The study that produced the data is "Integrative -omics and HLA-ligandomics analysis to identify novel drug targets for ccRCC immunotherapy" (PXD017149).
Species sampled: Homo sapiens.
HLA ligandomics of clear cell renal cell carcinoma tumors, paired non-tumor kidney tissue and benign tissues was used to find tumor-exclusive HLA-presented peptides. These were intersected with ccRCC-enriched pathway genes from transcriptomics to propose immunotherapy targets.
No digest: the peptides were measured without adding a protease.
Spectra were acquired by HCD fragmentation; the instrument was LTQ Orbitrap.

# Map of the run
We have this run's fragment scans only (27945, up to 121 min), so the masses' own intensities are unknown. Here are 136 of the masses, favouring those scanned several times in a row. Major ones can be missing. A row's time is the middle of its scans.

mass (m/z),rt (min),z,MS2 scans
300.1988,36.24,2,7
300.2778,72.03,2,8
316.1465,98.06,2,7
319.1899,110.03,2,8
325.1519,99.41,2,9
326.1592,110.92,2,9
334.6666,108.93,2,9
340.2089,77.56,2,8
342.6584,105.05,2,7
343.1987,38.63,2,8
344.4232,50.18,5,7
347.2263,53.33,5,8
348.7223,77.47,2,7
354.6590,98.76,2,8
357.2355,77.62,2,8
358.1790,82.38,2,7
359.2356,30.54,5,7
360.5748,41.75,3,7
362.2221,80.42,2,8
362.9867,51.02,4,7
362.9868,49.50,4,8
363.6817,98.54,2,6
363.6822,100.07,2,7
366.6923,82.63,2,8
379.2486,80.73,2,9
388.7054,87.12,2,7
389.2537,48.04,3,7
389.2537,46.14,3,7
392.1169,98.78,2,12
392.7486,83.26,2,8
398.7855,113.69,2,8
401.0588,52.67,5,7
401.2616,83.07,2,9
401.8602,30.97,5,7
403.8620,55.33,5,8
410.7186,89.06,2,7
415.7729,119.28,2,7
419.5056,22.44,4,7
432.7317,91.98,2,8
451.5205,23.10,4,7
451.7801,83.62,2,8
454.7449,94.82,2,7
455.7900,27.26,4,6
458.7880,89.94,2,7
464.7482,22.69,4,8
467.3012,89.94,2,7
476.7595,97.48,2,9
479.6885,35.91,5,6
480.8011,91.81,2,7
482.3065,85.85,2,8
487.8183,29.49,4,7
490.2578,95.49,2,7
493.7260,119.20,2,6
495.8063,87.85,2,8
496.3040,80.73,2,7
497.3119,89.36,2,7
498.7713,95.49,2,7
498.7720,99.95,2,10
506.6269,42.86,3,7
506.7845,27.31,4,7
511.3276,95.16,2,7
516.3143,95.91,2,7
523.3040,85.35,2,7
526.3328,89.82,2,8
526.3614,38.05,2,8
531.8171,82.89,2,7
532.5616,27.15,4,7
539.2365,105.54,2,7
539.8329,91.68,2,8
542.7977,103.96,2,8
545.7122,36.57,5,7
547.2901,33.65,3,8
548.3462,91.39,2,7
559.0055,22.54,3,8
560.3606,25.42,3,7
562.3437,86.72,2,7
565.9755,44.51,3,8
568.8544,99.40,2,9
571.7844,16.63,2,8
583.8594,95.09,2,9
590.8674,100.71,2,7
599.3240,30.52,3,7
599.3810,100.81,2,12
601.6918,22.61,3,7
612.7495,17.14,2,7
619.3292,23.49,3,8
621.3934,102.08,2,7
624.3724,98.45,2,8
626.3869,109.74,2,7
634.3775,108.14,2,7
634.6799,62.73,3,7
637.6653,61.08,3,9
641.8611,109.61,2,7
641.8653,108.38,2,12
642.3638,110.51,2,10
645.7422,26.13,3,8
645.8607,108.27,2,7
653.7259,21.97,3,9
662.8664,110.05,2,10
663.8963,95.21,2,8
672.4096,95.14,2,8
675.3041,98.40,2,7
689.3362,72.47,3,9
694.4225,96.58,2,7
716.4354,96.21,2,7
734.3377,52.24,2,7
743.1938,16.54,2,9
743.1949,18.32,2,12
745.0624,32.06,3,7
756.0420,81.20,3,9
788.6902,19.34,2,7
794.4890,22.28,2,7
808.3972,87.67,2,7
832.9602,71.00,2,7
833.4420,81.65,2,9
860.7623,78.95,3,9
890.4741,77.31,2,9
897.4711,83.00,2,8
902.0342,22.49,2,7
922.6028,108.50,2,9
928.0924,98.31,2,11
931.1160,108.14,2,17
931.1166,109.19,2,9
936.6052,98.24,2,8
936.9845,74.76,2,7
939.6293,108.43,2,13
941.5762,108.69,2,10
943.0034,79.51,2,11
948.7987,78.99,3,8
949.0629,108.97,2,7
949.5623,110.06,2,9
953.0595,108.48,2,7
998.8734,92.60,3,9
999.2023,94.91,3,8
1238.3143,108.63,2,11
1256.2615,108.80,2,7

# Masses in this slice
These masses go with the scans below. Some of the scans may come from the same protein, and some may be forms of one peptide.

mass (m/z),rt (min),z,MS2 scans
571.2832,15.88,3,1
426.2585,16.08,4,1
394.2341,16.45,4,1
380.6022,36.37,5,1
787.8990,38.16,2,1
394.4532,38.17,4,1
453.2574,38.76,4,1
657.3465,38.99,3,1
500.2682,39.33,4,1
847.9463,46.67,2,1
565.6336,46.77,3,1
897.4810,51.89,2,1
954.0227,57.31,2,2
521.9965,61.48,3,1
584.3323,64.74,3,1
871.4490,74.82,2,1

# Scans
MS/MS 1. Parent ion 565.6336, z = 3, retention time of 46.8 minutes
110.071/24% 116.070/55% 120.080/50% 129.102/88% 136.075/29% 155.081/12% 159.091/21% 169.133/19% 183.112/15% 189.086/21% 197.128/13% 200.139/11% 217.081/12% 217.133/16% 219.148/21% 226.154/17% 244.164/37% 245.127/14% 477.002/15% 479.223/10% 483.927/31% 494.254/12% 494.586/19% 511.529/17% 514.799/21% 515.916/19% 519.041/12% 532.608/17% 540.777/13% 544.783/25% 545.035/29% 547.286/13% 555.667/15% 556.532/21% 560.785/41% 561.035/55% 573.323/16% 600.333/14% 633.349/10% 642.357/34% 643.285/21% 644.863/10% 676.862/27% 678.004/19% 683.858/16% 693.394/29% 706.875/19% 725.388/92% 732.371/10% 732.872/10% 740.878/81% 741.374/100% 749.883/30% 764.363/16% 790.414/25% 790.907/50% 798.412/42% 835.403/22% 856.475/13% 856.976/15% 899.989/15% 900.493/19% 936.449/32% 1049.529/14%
Assignments: 116.070: y1, 136.075: imm. Y, 169.133: a2, 197.128: b2, 226.154: a3, 532.608: y15+++, 547.286: int. PGTYK, 740.878: y14-H2O++, 741.374: y14-NH3++, 749.883: y14++, 764.363: y7, 790.414: b15++, 798.412: y15++, 835.403: y8, 936.449: y9, 1049.529: y10
Ranked matches: {"VPGTYKITASARGYNP": "90%"}

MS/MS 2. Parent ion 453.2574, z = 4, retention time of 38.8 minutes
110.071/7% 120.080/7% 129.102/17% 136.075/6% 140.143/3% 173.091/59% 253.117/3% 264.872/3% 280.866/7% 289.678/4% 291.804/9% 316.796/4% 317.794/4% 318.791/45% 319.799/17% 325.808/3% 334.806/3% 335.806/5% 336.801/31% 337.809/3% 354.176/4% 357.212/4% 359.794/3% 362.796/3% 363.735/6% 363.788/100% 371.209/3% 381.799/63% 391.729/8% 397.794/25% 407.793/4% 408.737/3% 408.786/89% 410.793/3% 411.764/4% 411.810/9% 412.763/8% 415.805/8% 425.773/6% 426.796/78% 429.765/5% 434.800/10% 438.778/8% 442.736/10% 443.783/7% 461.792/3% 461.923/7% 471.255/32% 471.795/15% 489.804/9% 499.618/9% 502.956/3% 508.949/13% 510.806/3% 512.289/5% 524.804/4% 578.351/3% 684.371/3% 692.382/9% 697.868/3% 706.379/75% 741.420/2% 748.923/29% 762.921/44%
Assignments: 110.071: imm. H, 136.075: imm. Y, 173.091: y2, 289.678: b5++, 371.209: b6++, 471.255: b12+++, 508.949: b13+++, 578.351: b5, 697.868: b12-NH3++, 706.379: b12++, 741.420: b6, 762.921: b13++
Ranked matches: {"VKRGHYGVQRTELLPG": "90%"}

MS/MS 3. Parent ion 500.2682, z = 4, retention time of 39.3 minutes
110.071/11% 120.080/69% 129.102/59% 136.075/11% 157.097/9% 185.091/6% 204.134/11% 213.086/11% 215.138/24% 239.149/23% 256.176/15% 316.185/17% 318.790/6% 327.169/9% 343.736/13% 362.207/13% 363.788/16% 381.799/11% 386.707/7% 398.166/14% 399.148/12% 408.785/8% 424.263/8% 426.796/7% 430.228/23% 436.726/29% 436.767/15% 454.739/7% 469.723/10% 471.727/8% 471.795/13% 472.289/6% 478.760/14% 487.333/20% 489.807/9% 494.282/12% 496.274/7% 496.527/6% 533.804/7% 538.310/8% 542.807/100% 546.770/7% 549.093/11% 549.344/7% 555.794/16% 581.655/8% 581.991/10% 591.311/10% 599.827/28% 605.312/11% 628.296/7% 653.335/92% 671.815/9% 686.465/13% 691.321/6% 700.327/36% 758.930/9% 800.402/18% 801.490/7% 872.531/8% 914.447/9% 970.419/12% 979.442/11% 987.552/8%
Assignments: 120.080: b2-NH3++, 129.102: y1-H2O, 185.091: int. PD-CO, 213.086: int. PD, 239.149: b2-NH3, 256.176: b2, 327.169: b6++, 343.736: y6++, 362.207: y10+++, 398.166: int. PAND, 399.148: int. PDAD, 424.263: b4, 436.767: y8++, 487.333: y4, 494.282: y9++, 533.804: y10-H2O++, 538.310: b5, 542.807: y10++, 591.311: y11-NH3++, 599.827: y11++, 653.335: b6, 686.465: y6, 800.402: b7, 801.490: y7, 872.531: y8, 914.447: b8, 987.552: y9
Ranked matches: {"VRPANDFNPDADAKALRK": "99%"}

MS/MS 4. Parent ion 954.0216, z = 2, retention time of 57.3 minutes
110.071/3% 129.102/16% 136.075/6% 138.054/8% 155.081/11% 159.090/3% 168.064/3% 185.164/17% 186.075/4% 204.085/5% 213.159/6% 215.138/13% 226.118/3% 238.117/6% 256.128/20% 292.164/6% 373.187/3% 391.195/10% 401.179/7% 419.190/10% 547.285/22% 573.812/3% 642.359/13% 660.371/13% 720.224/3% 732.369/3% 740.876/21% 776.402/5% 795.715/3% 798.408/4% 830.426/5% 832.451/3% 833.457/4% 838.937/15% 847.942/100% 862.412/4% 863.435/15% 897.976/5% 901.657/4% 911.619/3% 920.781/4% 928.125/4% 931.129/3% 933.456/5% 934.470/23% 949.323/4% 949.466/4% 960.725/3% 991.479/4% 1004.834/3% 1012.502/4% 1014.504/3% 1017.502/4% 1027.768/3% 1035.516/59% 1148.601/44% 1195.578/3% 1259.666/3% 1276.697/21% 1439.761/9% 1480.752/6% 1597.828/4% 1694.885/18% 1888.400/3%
Assignments: 136.075: imm. Y, 155.081: int. PG, 185.164: a2, 213.159: b2, 215.138: y2, 238.117: int. PGT-H2O, 256.128: int. PGT, 292.164: int. YK, 419.190: int. PGTY, 547.285: int. PGTYK, 660.371: int. PGTYKI, 776.402: y7, 838.937: y16-H2O++, 847.942: y16++, 863.435: y8, 934.470: y9, 1017.502: y10-H2O, 1035.516: y10, 1148.601: y11, 1259.666: y12-NH3, 1276.697: y12, 1439.761: y13, 1597.828: y15, 1694.885: y16
Ranked matches: {"LVPGTYKITASARGYNPV": "99%"}

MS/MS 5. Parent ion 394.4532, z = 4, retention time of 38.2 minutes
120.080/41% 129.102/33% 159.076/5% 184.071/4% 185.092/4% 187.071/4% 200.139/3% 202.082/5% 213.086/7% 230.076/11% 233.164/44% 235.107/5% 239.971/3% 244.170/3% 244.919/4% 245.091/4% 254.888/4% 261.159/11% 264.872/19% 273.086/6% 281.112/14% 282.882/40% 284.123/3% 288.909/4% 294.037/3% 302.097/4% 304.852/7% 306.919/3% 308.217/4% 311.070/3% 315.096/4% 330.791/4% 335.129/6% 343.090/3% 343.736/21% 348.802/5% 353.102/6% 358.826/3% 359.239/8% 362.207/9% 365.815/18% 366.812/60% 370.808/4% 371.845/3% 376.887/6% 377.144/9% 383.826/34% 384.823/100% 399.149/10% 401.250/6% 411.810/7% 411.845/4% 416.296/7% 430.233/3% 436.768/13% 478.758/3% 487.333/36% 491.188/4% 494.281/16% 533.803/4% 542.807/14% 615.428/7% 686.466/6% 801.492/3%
Relative to scan 3, this peptide measures about 423.26 Da lighter. The peaks in common include scan 3's y4, y6, y6++, y7, y8++, y9++, y10++ and y10+++. Moved by the same mass: scan 3's b6 to 230.076 (b2 here), b7 to 377.144 (b3 here), b8 to 491.188 (b4 here).
Assignments: 120.080: imm. F, 129.102: y1-H2O, 200.139: y3-NH3++, 202.082: a2, 230.076: b2, 244.170: y4++, 284.123: int. PDA, 302.097: int. DAD, 308.217: y5++, 343.736: y6++, 362.207: y10+++, 377.144: b3, 399.149: int. PDAD, 401.250: y7++, 416.296: y3, 436.768: y8++, 487.333: y4, 491.188: b4, 494.281: y9++, 533.803: y10-H2O++, 542.807: y10++, 615.428: y5, 686.466: y6, 801.492: y7
Ranked matches: {"NDFNPDADAKALRK": "99%"}

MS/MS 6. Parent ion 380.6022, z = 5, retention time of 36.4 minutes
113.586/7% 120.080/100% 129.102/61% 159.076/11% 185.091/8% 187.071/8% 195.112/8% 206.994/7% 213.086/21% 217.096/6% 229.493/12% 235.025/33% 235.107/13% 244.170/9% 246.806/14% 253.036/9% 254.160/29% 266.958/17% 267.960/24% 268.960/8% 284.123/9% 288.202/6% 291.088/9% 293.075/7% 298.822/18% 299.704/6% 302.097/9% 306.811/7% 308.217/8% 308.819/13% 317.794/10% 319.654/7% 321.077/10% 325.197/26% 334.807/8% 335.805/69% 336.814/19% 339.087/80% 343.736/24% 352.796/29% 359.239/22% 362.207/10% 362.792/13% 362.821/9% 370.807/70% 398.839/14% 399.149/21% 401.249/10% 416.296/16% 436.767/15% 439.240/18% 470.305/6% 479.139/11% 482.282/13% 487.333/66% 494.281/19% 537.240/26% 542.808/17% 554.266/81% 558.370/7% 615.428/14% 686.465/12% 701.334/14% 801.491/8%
Compared with scan 3, this peptide measures about 99.07 Da lighter. Recurring here: scan 3's y4, y6, y6++, y7, y8++, y9++, y10++ and y10+++. Shifted by that mass: that scan's b4 to 325.197 (b3 here), b5 to 439.240 (b4 here), b6 to 554.266 (b5 here), b7 to 701.334 (b6 here).
Assignments: 120.080: imm. F, 129.102: y1-H2O, 159.076: int. DA-CO, 185.091: int. PD-CO, 187.071: int. DA, 213.086: int. PD, 229.493: y6+++, 244.170: y4++, 254.160: b2, 284.123: int. PDA, 299.704: y5-NH3++, 302.097: int. DAD, 308.217: y5++, 325.197: b3, 343.736: y6++, 362.207: y10+++, 399.149: int. PDAD, 401.249: y7++, 416.296: y3, 436.767: y8++, 439.240: b4, 470.305: y4-NH3, 487.333: y4, 494.281: y9++, 537.240: b5-NH3, 542.808: y10++, 554.266: b5, 615.428: y5, 686.465: y6, 701.334: b6, 801.491: y7
Ranked matches: {"RPANDFNPDADAKALRK": "99%"}

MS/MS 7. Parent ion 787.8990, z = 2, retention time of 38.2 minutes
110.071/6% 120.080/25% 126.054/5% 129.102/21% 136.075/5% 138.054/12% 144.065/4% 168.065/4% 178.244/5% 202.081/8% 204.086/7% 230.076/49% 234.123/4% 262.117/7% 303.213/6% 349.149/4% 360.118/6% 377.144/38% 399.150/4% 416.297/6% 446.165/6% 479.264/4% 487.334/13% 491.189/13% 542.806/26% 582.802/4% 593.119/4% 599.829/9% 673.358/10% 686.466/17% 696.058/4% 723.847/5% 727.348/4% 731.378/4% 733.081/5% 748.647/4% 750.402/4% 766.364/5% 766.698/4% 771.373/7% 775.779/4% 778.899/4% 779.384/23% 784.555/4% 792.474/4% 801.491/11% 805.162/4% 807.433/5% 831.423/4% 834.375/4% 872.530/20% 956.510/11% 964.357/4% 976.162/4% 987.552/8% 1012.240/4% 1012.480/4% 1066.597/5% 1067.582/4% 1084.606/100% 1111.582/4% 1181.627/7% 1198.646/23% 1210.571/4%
Same neutral mass as scan 5, at another charge and at about the same time. The peaks in common include that scan's b2, b3, b4, y3, y4, y6, y7 and y10++.
Assignments: 120.080: imm. F, 129.102: y1-H2O, 202.081: a2, 230.076: b2, 234.123: int. FN-CO, 262.117: int. FN, 303.213: y2, 349.149: a3, 360.118: b3-NH3, 377.144: b3, 399.150: int. PDAD, 416.297: y3, 487.334: y4, 491.189: b4, 542.806: y10++, 599.829: y11++, 673.358: y12++, 686.466: y6, 778.899: precursor-H2O++, 779.384: precursor-NH3++, 801.491: y7, 872.530: y8, 987.552: y9, 1066.597: y10-H2O, 1067.582: y10-NH3, 1084.606: y10, 1181.627: y11-NH3, 1198.646: y11
Ranked matches: {"NDFNPDADAKALRK": "99%"}

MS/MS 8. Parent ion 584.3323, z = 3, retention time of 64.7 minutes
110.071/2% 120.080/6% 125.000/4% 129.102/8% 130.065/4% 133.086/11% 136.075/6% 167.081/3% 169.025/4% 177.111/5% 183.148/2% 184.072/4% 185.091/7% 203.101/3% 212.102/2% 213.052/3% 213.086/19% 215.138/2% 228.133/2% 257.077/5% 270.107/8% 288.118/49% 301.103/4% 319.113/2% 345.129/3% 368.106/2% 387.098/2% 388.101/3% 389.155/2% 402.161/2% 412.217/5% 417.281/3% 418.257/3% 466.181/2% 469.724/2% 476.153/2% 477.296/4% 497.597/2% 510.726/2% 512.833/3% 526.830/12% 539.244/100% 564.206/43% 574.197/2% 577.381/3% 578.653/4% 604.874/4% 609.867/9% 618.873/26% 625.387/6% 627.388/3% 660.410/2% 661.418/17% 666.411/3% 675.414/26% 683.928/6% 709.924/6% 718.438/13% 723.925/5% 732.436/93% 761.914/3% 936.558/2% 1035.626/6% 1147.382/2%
Assignments: 167.081: int. PS-H2O, 185.091: int. PS, 212.102: int. NP, 213.086: int. PD, 228.133: int. LN, 270.107: y3-H2O, 288.118: y3, 402.161: y4, 412.217: int. PSLN, 477.296: b8++, 526.830: b9++, 578.653: precursor-NH3+++, 609.867: b11-H2O++, 618.873: b11++, 666.411: b12-H2O++, 675.414: b12++, 723.925: b13-NH3++, 732.436: b13++, 936.558: b8-NH3, 1035.626: b9-NH3
Ranked matches: {"VDRTRIVIVPSLNPDG": "90%"}

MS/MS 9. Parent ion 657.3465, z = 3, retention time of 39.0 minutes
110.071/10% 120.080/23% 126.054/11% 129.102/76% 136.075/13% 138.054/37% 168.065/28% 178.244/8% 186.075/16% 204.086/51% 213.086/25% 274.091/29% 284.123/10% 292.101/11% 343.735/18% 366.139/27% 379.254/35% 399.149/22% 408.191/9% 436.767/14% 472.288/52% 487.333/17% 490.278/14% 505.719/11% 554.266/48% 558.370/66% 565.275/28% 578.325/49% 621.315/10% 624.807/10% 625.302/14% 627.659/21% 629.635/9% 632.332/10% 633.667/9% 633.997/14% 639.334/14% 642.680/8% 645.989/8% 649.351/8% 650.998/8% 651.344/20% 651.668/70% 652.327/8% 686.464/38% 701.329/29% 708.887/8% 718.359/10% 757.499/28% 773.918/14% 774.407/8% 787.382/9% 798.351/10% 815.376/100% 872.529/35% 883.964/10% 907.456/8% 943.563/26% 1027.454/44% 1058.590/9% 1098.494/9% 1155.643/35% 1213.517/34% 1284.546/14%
Compared with scan 6, this peptide measures about 71.04 Da heavier. Recurring here: that scan's b5 and b6. Moved by the same mass, divided by the ion's charge: that scan's y3 to 487.333 (y4 here), y4 to 558.370 (y5 here), y5 to 686.464 (y6 here), y5++ to 343.735 (y6++ here), y6 to 757.499 (y7 here).
Assignments: 120.080: imm. F, 213.086: int. PD, 284.123: int. PDA, 343.735: y6++, 379.254: y7++, 399.149: int. PDAD, 408.191: b7++, 436.767: y8++, 472.288: y9++, 487.333: y4, 505.719: b9-NH3++, 554.266: b5, 558.370: y5, 578.325: y11++, 651.344: precursor-H2O+++, 651.668: precursor-NH3+++, 686.464: y6, 701.329: b6, 708.887: y13++, 757.499: y7, 787.382: a7, 798.351: b7-NH3, 815.376: b7, 872.529: y8, 907.456: y17++, 943.563: y9, 1027.454: b9, 1058.590: y10, 1098.494: b10, 1155.643: y11, 1213.517: b11, 1284.546: b12
Ranked matches: {"RPANDFNPDADAKALRKA": "99%"}

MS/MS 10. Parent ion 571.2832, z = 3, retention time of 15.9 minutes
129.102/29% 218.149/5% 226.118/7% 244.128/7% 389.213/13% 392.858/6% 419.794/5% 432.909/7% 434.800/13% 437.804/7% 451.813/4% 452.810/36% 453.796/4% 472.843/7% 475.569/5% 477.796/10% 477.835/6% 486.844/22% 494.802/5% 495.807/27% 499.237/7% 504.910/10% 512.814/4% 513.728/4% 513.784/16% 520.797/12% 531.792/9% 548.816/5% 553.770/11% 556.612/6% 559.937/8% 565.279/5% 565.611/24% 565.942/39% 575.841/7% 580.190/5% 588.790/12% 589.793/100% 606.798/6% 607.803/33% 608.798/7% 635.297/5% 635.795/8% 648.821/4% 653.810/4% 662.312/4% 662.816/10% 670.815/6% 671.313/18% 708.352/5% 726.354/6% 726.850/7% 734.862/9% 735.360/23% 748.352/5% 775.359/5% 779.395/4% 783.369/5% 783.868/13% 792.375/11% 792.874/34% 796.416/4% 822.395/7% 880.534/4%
Assignments: 226.118: b2-H2O, 244.128: b2, 565.279: precursor-H2O+++, 565.611: precursor-NH3+++, 565.942: precursor-NH3+++ iso1, 726.354: y14-NH3++, 726.850: b14++, 734.862: y14++, 783.369: y15-H2O++, 783.868: y15-NH3++, 792.375: y15++
Ranked matches: {"KDKALQSM[+15.9949]ASMSSAQI": "35%", "KDKALQSMASM[+15.9949]SSAQI": "20%", "something unlisted": "45%"}

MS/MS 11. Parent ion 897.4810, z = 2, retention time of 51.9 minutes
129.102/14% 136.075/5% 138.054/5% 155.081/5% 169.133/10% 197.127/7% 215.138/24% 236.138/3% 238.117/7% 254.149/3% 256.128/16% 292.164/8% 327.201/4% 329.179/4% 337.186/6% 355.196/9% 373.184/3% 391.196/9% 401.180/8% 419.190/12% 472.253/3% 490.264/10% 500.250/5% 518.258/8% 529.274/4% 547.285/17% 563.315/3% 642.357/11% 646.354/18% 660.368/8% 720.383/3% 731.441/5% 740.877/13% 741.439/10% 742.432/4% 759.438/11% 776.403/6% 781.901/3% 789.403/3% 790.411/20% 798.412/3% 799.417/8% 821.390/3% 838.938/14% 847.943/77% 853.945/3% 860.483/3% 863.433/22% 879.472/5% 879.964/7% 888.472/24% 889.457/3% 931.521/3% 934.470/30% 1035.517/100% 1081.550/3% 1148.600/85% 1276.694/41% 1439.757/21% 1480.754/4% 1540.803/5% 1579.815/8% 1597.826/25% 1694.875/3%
Against scan 1, the neutral mass is about 99.07 Da heavier. Recurring here: scan 1's b2 and b15++. Shifted by that mass: scan 1's y1 to 215.138 (y2 here), y7 to 863.433 (y8 here), y8 to 934.470 (y9 here), y9 to 1035.517 (y10 here), y10 to 1148.600 (y11 here).
Assignments: 136.075: imm. Y, 155.081: int. PG, 169.133: a2, 197.127: b2, 215.138: y2, 236.138: b3-H2O, 238.117: int. PGT-H2O, 254.149: b3, 256.128: int. PGT, 292.164: int. YK, 327.201: a4, 329.179: y3, 337.186: b4-H2O, 355.196: b4, 419.190: int. PGTY, 490.264: a5, 500.250: b5-H2O, 518.258: b5, 547.285: int. PGTYK, 646.354: b6, 660.368: int. PGTYKI, 720.383: y13++, 731.441: a7, 759.438: b7, 776.403: y7, 781.901: b15-NH3++, 790.411: b15++, 799.417: y15++, 838.938: b16++, 847.943: y16++, 860.483: b8, 863.433: y8, 888.472: precursor-H2O++, 931.521: b9, 934.470: y9, 1035.517: y10, 1148.600: y11, 1276.694: y12, 1439.757: y13, 1540.803: y14, 1579.815: b15, 1597.826: y15, 1694.875: y16
Ranked matches: {"VPGTYKITASARGYNPV": "99%"}

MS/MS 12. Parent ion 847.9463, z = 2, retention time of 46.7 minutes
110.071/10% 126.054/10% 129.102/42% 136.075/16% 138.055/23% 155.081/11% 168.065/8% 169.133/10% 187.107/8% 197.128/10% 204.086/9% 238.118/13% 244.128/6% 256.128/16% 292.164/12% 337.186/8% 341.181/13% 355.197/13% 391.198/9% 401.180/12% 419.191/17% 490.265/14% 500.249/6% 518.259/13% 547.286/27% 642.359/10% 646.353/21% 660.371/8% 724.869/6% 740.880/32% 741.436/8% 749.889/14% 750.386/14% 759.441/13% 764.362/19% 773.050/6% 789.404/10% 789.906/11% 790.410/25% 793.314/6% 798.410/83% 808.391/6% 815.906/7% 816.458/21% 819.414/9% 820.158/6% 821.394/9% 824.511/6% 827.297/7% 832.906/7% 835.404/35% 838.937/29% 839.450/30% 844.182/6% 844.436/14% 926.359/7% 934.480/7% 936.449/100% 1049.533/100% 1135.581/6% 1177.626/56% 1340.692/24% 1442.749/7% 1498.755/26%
The same neutral mass as scan 1, in a different charge state and at about the same time. Recurring here: that scan's b2, b15++, y7, y8, y9, y10, y14++ and y15++.
Assignments: 136.075: imm. Y, 155.081: int. PG, 169.133: a2, 197.128: b2, 238.118: int. PGT-H2O, 256.128: int. PGT, 292.164: int. YK, 337.186: b4-H2O, 355.197: b4, 419.191: int. PGTY, 490.265: a5, 500.249: b5-H2O, 518.259: b5, 547.286: int. PGTYK, 646.353: b6, 660.371: int. PGTYKI, 740.880: y14-H2O++, 749.889: y14++, 750.386: y14++ iso1, 759.441: b7, 764.362: y7, 789.404: y15-H2O++, 789.906: y15-H2O++ iso1, 790.410: b15++, 798.410: y15++, 835.404: y8, 838.937: precursor-H2O++, 936.449: y9, 1049.533: y10, 1177.626: y11, 1340.692: y12, 1498.755: y14
Ranked matches: {"VPGTYKITASARGYNP": "99%"}

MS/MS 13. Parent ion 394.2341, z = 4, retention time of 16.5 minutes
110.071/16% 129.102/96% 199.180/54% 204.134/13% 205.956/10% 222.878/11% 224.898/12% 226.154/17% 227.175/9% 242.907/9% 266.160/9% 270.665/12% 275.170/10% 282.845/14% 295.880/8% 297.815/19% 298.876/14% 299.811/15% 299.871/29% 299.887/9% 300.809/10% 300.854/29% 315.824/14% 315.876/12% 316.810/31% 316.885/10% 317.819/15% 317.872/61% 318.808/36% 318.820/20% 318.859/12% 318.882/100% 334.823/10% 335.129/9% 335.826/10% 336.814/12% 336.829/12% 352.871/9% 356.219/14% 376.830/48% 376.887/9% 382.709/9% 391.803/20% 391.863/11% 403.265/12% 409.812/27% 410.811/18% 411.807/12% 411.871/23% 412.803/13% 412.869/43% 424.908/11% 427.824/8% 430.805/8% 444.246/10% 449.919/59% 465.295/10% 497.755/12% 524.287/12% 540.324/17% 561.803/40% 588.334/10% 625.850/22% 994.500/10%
Assignments: 110.071: imm. H, 199.180: a2, 204.134: y2, 227.175: b2, 270.665: y5++, 275.170: y3, 382.709: y7++, 403.265: y4, 449.919: y12+++, 465.295: int. HKAK, 497.755: y9++, 540.324: y5, 561.803: y10++, 625.850: y11++, 994.500: y9
Ranked matches: {"LLPKKTESHHKAKG": "99%"}

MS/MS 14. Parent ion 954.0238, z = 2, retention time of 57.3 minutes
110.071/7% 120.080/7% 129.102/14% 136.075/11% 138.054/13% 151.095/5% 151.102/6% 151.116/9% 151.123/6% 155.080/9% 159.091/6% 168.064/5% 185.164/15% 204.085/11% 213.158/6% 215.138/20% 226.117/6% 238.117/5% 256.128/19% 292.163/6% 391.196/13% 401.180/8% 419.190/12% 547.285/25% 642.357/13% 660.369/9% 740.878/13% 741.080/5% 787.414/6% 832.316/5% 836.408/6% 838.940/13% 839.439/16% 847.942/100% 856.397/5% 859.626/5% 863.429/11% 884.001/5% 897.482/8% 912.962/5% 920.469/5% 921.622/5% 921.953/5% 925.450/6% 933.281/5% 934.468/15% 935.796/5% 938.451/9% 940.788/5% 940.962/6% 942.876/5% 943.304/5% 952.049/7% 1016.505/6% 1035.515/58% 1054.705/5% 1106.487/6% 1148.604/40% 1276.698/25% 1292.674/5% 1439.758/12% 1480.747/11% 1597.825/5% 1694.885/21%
The same precursor as scan 4 and at about the same time. Recurring here: scan 4's y9, y10, y11, y12, y13, y15, y16 and y16++.
Assignments: 136.075: imm. Y, 155.080: int. PG, 185.164: a2, 213.158: b2, 215.138: y2, 238.117: int. PGT-H2O, 256.128: int. PGT, 292.163: int. YK, 419.190: int. PGTY, 547.285: int. PGTYK, 660.369: int. PGTYKI, 838.940: y16-H2O++, 839.439: y16-NH3++, 847.942: y16++, 863.429: y8, 897.482: y17++, 934.468: y9, 1035.515: y10, 1148.604: y11, 1276.698: y12, 1439.758: y13, 1597.825: y15, 1694.885: y16
Ranked matches: {"LVPGTYKITASARGYNPV": "99%"}

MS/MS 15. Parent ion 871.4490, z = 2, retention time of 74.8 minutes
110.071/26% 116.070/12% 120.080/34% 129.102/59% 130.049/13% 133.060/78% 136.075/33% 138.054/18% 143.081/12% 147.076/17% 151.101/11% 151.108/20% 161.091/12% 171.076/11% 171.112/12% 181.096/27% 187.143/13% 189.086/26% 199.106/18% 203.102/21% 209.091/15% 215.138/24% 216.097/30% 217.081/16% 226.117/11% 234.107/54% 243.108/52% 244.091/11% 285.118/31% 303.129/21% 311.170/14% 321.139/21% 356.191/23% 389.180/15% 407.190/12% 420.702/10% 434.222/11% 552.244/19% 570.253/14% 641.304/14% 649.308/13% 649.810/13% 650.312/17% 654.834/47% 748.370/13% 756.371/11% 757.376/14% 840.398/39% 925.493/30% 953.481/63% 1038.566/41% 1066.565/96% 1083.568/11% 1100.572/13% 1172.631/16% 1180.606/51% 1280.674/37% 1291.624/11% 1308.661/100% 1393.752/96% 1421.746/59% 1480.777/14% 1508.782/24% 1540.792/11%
Assignments: 133.060: y1, 136.075: imm. Y, 161.091: int. ST-CO, 171.076: int. ST-H2O, 171.112: int. PT-CO, 181.096: a2, 189.086: int. ST, 199.106: int. PT, 209.091: b2, 216.097: y2-H2O, 217.081: y2-NH3, 234.107: y2, 243.108: int. NQ, 303.129: y3-H2O, 321.139: y3, 356.191: int. INQ, 389.180: b4-H2O, 407.190: b4, 420.702: b7++, 434.222: y4, 552.244: b5-H2O, 570.253: b5, 654.834: b11++, 840.398: b7, 953.481: b8, 1038.566: a9, 1066.565: b9, 1172.631: y10, 1180.606: b10, 1280.674: a11, 1308.661: b11, 1393.752: a12, 1421.746: b12, 1480.777: a13, 1508.782: b13
Ranked matches: {"[-17.0265]-QPPTYNRIINQISTN": "99%"}

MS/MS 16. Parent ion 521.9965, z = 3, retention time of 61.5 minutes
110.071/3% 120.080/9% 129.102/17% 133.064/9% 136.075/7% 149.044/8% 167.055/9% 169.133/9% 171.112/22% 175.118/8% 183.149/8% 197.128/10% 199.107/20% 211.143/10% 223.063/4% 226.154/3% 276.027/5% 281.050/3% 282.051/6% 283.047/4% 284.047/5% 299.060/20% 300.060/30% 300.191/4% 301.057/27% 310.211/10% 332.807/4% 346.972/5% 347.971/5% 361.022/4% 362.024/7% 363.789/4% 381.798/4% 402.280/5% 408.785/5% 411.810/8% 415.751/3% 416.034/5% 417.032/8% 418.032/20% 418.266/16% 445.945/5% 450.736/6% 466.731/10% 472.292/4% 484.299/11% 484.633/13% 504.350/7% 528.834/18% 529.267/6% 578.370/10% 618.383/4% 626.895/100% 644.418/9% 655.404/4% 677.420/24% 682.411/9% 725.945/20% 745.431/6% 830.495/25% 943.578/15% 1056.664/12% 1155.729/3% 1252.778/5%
Assignments: 169.133: int. PV-CO, 171.112: int. PT-CO, 175.118: y1, 183.149: a2, 197.128: int. PV, 199.107: int. PT, 211.143: b2, 310.211: int. PVL, 402.280: y3, 415.751: y6++, 418.266: y10+++, 472.292: y7++, 484.299: y12+++, 484.633: y12+++ iso1, 528.834: y8++, 578.370: y9++, 618.383: y10-NH3++, 626.895: y10++, 644.418: y5, 677.420: y11++, 725.945: y12++, 830.495: y6, 943.578: y7, 1056.664: y8, 1155.729: y9, 1252.778: y10
Ranked matches: {"IPTPVLIWNKVKR": "99%"}

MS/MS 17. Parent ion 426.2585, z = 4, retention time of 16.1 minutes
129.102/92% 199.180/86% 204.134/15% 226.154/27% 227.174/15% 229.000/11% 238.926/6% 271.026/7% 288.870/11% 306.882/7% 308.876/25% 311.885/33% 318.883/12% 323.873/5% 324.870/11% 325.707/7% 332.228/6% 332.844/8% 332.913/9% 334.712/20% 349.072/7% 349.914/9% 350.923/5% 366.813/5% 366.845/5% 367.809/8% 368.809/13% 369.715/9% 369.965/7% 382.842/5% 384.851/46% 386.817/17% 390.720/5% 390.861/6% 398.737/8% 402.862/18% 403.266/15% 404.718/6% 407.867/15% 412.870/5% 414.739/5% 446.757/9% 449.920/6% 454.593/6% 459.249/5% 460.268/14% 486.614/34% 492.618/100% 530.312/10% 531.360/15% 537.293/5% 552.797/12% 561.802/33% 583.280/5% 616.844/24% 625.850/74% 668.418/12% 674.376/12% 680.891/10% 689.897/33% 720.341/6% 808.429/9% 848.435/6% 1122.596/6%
Relative to scan 13, the neutral mass is about 128.10 Da heavier. Shared peaks include that scan's b2. Shifted by that mass, divided by the ion's charge: that scan's y2 to 332.228 (y3 here), y3 to 403.266 (y4 here), y4 to 531.360 (y5 here), y5 to 668.418 (y6 here), y5++ to 334.712 (y6++ here).
Assignments: 129.102: y1-H2O, 199.180: a2, 204.134: y2, 226.154: int. PK, 227.174: b2, 332.228: y3, 334.712: y6++, 369.715: y13++++, 369.965: y13++++ iso1, 403.266: y4, 446.757: y8++, 460.268: y12+++, 492.618: y13+++, 530.312: y14+++, 531.360: y5, 552.797: y10-H2O++, 561.802: y10++, 616.844: y11-H2O++, 625.850: y11++, 668.418: y6, 680.891: y12-H2O++, 689.897: y12++, 1122.596: y10
Ranked matches: {"LLPKKTESHHKAKGK": "99%"}

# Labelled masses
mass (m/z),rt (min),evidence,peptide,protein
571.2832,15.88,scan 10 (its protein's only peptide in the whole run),KDKALQSM[+15.9949]ASMSSAQI (only a guess),"TEAD3, if the peptide is right (rests on one peptide)"
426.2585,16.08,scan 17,LLPKKTESHHKAKGK,H2AC7 (or a close relative)
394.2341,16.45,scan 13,LLPKKTESHHKAKG,H2AC7 (or a close relative)
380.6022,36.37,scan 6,RPANDFNPDADAKALRK,ANXA6
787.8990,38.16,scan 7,NDFNPDADAKALRK,ANXA6
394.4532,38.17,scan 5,NDFNPDADAKALRK,ANXA6
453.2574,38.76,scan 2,VKRGHYGVQRTELLPG,IGFBP7
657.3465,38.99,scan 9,RPANDFNPDADAKALRKA,ANXA6
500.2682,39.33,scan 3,VRPANDFNPDADAKALRK,ANXA6
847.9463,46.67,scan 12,VPGTYKITASARGYNP,CPD
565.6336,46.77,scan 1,VPGTYKITASARGYNP,CPD
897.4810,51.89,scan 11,VPGTYKITASARGYNPV,CPD
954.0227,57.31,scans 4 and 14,LVPGTYKITASARGYNPV,CPD
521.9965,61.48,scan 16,IPTPVLIWNKVKR,IGFBP7
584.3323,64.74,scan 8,VDRTRIVIVPSLNPDG,CPD
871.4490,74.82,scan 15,[-17.0265]-QPPTYNRIINQISTN,ANGPTL2

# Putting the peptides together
- Scans 1, 4, 8, 11, 12 and 14: 4 peptides of Carboxypeptidase D (CPD, O75976). These scans cover residues 835-852 and 1025-1040 of its 1380 residues.
- Scans 2 and 16: 2 peptides of Insulin-like growth factor-binding protein 7 (IGFBP7, Q16270). These scans cover residues 186-211 of its 282 residues.
- Scans 3, 5, 6, 7 and 9: 4 peptides of Annexin A6 (ANXA6, P08133). These scans cover residues 357-375 of its 673 residues.
- Scans 13 and 17: 2 peptides of Histone H2A type 1-D (H2AC7, P20671). These scans cover residues 116-130 of its 130 residues. Each could also come from a close relative.